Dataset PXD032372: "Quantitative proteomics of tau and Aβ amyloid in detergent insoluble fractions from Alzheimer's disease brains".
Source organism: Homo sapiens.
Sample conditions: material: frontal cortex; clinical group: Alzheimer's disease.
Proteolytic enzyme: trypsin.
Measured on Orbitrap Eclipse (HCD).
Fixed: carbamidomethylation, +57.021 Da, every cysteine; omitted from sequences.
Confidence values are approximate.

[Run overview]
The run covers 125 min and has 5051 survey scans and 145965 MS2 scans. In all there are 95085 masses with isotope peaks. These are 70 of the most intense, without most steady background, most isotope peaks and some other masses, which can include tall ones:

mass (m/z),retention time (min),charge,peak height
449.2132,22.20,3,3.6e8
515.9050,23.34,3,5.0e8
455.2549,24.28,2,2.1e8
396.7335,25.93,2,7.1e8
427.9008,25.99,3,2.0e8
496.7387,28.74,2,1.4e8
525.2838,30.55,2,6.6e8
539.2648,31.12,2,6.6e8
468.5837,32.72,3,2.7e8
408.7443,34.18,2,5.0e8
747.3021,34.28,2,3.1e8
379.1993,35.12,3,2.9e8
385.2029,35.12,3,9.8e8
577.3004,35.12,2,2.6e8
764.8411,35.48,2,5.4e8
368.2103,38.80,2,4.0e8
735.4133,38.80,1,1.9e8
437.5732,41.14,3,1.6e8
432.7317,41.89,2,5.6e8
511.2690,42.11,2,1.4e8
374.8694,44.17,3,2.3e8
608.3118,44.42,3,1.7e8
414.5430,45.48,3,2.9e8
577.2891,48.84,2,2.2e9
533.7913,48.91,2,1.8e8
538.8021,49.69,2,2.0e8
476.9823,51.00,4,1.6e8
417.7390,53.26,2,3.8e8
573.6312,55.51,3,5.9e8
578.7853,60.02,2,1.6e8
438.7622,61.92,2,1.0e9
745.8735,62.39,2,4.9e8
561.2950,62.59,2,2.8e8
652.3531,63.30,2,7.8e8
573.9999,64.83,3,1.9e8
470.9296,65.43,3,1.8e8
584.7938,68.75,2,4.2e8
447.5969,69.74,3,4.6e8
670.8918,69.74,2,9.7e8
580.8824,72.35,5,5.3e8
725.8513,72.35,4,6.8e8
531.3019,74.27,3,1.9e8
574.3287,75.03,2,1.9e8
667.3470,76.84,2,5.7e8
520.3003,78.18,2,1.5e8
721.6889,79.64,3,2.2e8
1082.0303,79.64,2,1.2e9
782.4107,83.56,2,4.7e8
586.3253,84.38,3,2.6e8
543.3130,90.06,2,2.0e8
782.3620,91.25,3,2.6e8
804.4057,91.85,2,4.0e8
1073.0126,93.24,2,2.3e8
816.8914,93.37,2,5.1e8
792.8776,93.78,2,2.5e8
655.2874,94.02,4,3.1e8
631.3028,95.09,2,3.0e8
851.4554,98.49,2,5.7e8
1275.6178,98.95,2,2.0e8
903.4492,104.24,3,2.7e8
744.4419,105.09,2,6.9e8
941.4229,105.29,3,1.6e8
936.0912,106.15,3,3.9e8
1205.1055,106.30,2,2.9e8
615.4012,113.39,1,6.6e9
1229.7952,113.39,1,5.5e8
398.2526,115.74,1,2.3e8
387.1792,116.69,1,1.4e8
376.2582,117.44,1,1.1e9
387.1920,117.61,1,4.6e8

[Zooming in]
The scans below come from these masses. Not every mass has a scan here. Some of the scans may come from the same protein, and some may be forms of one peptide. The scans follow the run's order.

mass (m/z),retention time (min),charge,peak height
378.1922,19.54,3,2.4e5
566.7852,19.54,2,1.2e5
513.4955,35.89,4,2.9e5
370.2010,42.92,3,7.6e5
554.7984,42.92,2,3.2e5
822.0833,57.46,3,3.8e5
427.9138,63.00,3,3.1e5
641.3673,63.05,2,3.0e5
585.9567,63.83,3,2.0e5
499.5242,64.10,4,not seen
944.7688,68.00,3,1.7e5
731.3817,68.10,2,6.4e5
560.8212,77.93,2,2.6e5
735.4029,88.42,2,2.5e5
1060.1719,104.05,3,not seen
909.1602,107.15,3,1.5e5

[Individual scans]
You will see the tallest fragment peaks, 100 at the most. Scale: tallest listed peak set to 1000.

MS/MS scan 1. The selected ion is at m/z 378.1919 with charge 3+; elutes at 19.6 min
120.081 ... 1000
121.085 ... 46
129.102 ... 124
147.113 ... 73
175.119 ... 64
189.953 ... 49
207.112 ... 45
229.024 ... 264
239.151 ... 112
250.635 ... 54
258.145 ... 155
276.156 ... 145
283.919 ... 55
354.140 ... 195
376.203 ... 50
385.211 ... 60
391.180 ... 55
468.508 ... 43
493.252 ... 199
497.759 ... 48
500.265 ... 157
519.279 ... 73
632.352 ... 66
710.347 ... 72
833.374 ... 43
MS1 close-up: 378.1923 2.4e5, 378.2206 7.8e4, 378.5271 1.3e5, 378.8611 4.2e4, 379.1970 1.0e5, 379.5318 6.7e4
Peaks accounted for: imm(F) (120.081), imm(F) 13C (121.085), y1-H2O (129.102), y1 (147.113), a2 (207.112), y2-H2O (258.145), y2 (276.156), int. SEH (354.140), y6++ (385.211), y3 (391.180), y8++ (493.252), y4 (519.279)
Hits:
  FSEHIKDEK (99%)
Protein: R3H domain-containing protein 2 (R3HDM2, Q9Y2K5)

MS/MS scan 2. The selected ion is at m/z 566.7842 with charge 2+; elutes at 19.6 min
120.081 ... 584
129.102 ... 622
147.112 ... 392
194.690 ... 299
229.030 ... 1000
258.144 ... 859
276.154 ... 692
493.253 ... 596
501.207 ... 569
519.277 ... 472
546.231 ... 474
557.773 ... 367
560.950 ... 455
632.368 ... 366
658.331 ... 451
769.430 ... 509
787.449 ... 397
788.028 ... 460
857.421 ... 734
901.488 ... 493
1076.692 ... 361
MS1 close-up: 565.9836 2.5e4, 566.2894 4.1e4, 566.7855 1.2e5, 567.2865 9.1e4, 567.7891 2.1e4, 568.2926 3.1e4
Same neutral mass as scan 1, at another charge and at about the same time. Recurring here: scan 1's y1, y2, y4 and y8++.
Peaks accounted for: imm(F) (120.081), y1-H2O (129.102), y1 (147.112), y2-H2O (258.144), y2 (276.154), y8++ (493.253), b4 (501.207), y4 (519.277), p-H2O++ (557.773), y5 (632.368), y6 (769.430), b7 (857.421)
Hits:
  FSEHIKDEK (99%)
Protein: R3H domain-containing protein 2 (R3HDM2, Q9Y2K5)

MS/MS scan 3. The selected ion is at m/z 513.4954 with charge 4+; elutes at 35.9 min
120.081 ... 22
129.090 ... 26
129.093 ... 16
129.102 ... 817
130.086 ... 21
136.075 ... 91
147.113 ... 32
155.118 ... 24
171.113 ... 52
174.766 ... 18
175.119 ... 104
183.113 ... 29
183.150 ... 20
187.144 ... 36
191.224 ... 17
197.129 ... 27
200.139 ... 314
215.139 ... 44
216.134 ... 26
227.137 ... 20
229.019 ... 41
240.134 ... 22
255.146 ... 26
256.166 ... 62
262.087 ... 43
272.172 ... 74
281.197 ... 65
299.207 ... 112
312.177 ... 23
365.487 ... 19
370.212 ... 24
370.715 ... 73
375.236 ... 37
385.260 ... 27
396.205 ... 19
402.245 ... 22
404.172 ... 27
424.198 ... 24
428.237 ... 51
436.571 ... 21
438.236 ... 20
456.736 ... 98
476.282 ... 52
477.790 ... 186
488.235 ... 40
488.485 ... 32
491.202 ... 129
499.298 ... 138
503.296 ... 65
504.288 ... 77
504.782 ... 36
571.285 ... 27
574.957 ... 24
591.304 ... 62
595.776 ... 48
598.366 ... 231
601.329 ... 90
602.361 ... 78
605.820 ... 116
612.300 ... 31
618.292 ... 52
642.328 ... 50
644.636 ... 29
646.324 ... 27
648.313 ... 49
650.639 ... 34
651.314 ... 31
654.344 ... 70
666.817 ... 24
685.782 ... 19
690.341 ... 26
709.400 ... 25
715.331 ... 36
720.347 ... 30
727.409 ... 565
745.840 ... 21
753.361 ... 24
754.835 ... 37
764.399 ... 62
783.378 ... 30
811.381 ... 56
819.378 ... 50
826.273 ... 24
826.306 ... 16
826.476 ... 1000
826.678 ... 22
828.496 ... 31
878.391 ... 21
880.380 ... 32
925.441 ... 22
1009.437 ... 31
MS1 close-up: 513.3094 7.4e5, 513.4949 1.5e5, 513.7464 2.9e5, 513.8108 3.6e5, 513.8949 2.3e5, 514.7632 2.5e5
Peaks accounted for: a2 (171.113), y1 (175.119), y3 (375.236), y4 (476.282), y16++++ (488.235), y16++++ 13C (488.485), y5 (591.304), y15+++ (618.292), y16+++ (650.639), y6 (720.347), y12-H2O++ (745.840), y12++ (754.835), y13++ (819.378), y7 (880.380), y8 (1009.437)
Hits:
  TPSKEEIEKECEDTSLR (90%)
Protein: R3H domain-containing protein 2 (R3HDM2, Q9Y2K5)
Likely also present: AKVEVNIPR/2 at m/z 513.31, with b2 (200.139), y2 (272.172), b3 (299.207), y4 (499.298), y5 (598.366), y6 (727.409), y7 (826.476)

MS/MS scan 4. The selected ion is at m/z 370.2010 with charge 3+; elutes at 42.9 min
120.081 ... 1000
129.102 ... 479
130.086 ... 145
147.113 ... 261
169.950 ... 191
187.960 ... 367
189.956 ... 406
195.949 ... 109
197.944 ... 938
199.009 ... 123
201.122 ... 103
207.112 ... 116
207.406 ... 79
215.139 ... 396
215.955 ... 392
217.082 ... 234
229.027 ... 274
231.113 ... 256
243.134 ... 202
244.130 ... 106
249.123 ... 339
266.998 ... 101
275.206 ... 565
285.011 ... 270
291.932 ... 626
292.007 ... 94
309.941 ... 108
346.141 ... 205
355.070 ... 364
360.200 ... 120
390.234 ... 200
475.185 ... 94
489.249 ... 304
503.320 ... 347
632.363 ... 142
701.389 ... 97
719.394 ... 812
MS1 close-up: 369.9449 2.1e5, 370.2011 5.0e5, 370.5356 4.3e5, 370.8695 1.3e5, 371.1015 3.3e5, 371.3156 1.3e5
Peaks accounted for: imm(F) (120.081), y1-H2O (129.102), y1-NH3 (130.086), y1 (147.113), a2 (215.139), int. SE (217.082), b2 (243.134), int. DK (244.130), y2 (275.206), y6++ (360.200), y3 (390.234), y8-H2O++ (489.249), y4 (503.320), y5 (632.363), y6-H2O (701.389), y6 (719.394)
Hits:
  IEFSELDKK (99%)
Protein: Phosphomannomutase 1 (PMM1, Q92871)

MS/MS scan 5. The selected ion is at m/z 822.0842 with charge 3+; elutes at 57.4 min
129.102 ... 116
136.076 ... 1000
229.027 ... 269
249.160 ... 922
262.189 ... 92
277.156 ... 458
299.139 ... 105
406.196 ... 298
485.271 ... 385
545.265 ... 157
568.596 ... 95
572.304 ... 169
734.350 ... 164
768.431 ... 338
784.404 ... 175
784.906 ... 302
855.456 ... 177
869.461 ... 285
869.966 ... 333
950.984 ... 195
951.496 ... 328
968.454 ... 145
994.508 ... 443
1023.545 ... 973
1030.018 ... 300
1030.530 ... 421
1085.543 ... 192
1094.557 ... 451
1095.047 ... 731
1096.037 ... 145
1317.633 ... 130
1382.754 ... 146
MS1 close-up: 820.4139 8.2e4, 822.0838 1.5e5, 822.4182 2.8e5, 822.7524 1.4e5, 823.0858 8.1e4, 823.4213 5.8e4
Peaks accounted for: y1-H2O (129.102), imm(Y) (136.076), a2 (249.160), b2 (277.156), b3 (406.196), y5 (485.271), y6 (572.304), y8 (768.431), y17++ (784.404), y17++ 13C (784.906), y9 (855.456), y19++ (869.461), y19++ 13C (869.966), y20++ (950.984), y21++ (994.508), y11 (1023.545), y22++ (1030.018), y23-H2O++ (1085.543), y23++ (1094.557)
Hits:
  YLEASYGLGQGSSKPASPVSPSGPK (99%)
Protein: SH2 domain-containing protein 3C (SH2D3C, Q8N5H7)

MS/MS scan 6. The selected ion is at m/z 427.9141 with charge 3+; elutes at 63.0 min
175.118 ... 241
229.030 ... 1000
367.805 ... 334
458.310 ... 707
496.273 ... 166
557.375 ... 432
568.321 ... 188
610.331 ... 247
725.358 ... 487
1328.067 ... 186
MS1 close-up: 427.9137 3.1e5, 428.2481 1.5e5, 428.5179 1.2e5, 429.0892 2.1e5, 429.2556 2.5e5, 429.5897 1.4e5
Peaks accounted for: y1 (175.118), y4 (458.310), int. PLEVG (496.273), y5 (557.375), b6 (725.358)
Hits:
  DNRPLEVGLLR (90%)
Protein: SH2 domain-containing protein 3C (SH2D3C, Q8N5H7)

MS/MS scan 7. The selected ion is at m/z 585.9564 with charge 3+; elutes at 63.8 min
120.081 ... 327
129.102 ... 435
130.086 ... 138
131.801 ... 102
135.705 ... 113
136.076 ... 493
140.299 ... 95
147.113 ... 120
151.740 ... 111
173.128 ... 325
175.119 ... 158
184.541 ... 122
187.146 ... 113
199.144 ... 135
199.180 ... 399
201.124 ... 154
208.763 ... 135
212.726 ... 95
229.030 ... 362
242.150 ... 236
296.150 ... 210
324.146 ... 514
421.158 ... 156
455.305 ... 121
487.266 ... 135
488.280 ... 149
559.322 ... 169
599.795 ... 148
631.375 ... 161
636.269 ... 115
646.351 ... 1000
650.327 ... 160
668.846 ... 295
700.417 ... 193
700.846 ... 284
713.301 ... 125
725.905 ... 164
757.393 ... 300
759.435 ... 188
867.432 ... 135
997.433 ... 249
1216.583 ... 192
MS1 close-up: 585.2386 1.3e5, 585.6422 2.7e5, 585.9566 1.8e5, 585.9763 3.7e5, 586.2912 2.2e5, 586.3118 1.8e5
Peaks accounted for: no ion series assigned
Hits: no reliable match

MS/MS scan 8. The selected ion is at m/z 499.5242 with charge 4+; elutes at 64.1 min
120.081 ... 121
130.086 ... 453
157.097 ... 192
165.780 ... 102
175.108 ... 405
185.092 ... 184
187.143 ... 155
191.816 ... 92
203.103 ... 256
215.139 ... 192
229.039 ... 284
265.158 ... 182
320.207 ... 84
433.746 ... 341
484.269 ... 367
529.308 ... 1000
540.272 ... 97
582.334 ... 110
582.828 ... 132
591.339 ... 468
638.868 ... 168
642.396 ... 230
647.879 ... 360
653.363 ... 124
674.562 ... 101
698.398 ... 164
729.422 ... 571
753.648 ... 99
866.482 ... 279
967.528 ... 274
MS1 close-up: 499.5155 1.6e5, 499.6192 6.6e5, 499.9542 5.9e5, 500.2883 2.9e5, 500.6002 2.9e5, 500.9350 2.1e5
Peaks accounted for: y1-NH3 (130.086), y4++ (265.158), y7++ (433.746), y8++ (484.269), y4 (529.308), y7 (866.482), y8 (967.528)
Hits:
  IRTLNADLMTLSHREPK (60%)
Protein: Laminin subunit alpha-1 (LAMA1, P25391), if the peptide is right

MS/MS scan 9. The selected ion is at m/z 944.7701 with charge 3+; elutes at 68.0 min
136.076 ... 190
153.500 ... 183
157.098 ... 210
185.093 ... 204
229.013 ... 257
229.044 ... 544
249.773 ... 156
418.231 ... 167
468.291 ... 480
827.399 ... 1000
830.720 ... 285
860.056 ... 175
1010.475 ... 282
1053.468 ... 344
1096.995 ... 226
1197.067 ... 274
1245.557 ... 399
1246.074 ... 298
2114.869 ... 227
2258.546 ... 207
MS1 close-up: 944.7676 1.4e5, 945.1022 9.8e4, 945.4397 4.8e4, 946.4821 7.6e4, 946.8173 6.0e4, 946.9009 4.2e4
Peaks accounted for: imm(Y) (136.076), int. SP-CO (157.098), int. SP (185.093), y4 (468.291), y14++ (827.399), y18++ (1053.468), y19++ (1096.995), y21++ (1197.067), y22++ (1245.557)
Hits:
  ASPSPSLSSYSDPDSGHYCQLQPPVR (60%)
Protein: SH2 domain-containing protein 3C (SH2D3C, Q8N5H7), if the peptide is right

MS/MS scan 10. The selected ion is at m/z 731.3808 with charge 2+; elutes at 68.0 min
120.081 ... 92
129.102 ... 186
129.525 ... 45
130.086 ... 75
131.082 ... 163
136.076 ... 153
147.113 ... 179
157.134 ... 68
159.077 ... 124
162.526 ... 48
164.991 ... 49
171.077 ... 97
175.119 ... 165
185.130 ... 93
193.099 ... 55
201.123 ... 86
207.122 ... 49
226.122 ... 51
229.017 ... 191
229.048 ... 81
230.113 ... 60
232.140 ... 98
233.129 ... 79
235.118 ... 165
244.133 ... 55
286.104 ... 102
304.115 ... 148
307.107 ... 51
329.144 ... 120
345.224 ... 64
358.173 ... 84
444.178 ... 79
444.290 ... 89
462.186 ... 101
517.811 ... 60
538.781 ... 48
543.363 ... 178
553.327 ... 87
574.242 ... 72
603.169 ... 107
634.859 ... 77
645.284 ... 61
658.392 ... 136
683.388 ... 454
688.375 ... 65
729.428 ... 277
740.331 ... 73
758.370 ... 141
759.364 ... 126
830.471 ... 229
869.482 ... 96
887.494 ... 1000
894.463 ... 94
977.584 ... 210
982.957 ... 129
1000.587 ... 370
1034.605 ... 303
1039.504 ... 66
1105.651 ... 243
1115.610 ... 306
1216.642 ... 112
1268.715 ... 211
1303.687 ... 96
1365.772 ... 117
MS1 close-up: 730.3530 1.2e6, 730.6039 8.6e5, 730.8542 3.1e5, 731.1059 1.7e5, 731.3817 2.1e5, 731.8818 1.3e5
Peaks accounted for: a2 (131.082), b2 (159.077), y1 (175.119), int. GTA (230.113), y2 (232.140), int. STD-H2O (286.104), int. STD (304.115), b4-H2O (329.144), y3 (345.224), b5-H2O (444.178), y4 (444.290), b5 (462.186), y5 (543.363), y6 (658.392), y7 (729.428), y8 (830.471), y9-H2O (869.482), y9 (887.494), y10 (1000.587), y11 (1115.610), y12 (1216.642), y13 (1303.687)
Hits:
  SASTDLGTADVVLGR (99%)
Protein: R3H domain-containing protein 2 (R3HDM2, Q9Y2K5)

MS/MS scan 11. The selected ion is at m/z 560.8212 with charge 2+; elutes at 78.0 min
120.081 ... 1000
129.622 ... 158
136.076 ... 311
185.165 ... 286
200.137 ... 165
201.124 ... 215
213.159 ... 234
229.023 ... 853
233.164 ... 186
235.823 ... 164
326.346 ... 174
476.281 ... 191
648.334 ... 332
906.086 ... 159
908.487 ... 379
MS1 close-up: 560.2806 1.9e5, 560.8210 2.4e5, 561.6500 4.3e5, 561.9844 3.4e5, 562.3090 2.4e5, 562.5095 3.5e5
Peaks accounted for: imm(F) (120.081), a2 (185.165), int. LS (201.124), b2 (213.159), y4 (476.281), y6 (648.334), y8 (908.487)
Hits:
  LVFIGDTLSR (80%)
Protein: Breast cancer anti-estrogen resistance protein 1 (BCAR1, P56945), if the peptide is right

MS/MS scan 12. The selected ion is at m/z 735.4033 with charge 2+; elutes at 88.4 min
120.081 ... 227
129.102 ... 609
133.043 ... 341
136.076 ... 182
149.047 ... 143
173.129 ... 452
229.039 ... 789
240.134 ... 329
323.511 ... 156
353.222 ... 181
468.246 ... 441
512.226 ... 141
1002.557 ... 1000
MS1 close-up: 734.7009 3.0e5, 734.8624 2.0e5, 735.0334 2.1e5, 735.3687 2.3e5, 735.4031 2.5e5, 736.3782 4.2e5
Peaks accounted for: imm(F) (120.081), y1-H2O (129.102), b2 (240.134), b3 (353.222), b4 (468.246), y9 (1002.557)
Hits:
  [Gln->pyro-Glu]-QKIDPEVAAFLQK (90%)
Protein: Phosphomannomutase 1 (PMM1, Q92871)

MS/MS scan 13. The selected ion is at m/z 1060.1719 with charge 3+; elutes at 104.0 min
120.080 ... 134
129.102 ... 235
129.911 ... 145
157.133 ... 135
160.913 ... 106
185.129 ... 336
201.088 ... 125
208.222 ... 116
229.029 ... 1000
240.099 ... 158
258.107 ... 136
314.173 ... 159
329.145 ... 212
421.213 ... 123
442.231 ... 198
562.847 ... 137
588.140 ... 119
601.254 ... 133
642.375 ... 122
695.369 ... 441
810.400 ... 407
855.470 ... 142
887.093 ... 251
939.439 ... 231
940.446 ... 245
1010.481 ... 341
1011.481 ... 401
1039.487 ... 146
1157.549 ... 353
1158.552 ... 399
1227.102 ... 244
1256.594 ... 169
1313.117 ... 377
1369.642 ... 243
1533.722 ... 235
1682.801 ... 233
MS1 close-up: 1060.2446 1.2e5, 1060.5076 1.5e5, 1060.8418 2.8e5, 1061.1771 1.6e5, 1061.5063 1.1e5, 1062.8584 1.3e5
Peaks accounted for: imm(F) (120.080), y1-H2O (129.102), a2 (157.133), b2 (185.129), int. AE (201.088), int. EQ-H2O (240.099), int. EQ (258.107), b3 (314.173), int. AEQ (329.145), y3-NH3 (421.213), b4 (442.231), y6 (695.369), y7 (810.400), y8 (939.439), y8 13C (940.446), y9 (1010.481), b18++ (1011.481), y10 (1157.549), y10 13C (1158.552), y11 (1256.594), b24-NH3++ (1313.117), b13 (1369.642)
Hits:
  IAEQLGDGDEVIEKFDYVFAEN[Deamidated]GTVQYK (90%)
Protein: Phosphomannomutase 1 (PMM1, Q92871)

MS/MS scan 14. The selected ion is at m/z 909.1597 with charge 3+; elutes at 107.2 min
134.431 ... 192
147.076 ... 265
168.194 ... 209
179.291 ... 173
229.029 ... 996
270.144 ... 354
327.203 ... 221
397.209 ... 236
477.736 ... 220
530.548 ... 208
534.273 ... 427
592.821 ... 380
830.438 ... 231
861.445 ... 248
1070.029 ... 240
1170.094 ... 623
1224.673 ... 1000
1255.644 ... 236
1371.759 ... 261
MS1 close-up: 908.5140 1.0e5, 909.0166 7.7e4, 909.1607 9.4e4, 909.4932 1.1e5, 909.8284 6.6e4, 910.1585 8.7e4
Peaks accounted for: b9-H2O++ (477.736), b10-H2O++ (534.273), b11++ (592.821), y8 (830.438), y12 (1224.673), b12 (1255.644), y13 (1371.759)
Hits:
  HSDLAALYTIVAVFPSPLAAQNASLR (60%)
Protein: R3H domain-containing protein 2 (R3HDM2, Q9Y2K5), if the peptide is right

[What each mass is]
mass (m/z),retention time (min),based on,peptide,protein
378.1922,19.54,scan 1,FSEHIKDEK,R3HDM2
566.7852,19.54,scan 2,FSEHIKDEK,R3HDM2
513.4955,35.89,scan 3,TPSKEEIEKECEDTSLR,R3HDM2
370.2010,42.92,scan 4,IEFSELDKK,PMM1
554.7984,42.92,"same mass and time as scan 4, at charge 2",IEFSELDKK,PMM1
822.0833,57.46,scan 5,YLEASYGLGQGSSKPASPVSPSGPK,SH2D3C
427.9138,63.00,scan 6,DNRPLEVGLLR,SH2D3C
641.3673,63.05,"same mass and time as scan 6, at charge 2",DNRPLEVGLLR,SH2D3C
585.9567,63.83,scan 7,not assigned,-
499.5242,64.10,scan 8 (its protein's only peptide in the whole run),IRTLNADLMTLSHREPK (uncertain),"LAMA1, if the peptide is right (rests on one peptide)"
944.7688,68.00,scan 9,ASPSPSLSSYSDPDSGHYCQLQPPVR (uncertain),"SH2D3C, if the peptide is right"
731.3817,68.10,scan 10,SASTDLGTADVVLGR,R3HDM2
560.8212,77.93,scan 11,LVFIGDTLSR (uncertain),"BCAR1, if the peptide is right"
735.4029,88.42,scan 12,[Gln->pyro-Glu]-QKIDPEVAAFLQK,PMM1
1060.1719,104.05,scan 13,IAEQLGDGDEVIEKFDYVFAEN[Deamidated]GTVQYK,PMM1
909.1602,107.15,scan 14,HSDLAALYTIVAVFPSPLAAQNASLR (uncertain),"R3HDM2, if the peptide is right"

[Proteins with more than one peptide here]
- Scans 1, 2, 3 and 10: 3 peptides of R3H domain-containing protein 2 (R3HDM2, Q9Y2K5). These scans cover residues 35-51, 239-247 and 853-867 of its 976 residues. Scan 14 may belong here too.
- Scans 4, 12 and 13: 3 peptides of Phosphomannomutase 1 (PMM1, Q92871). These scans cover residues 29-41, 59-86 and 151-159 of its 262 residues.
- Scans 5 and 6: 2 peptides of SH2 domain-containing protein 3C (SH2D3C, Q8N5H7). These scans cover residues 327-351 and 566-576 of its 860 residues. Scan 9 may belong here too.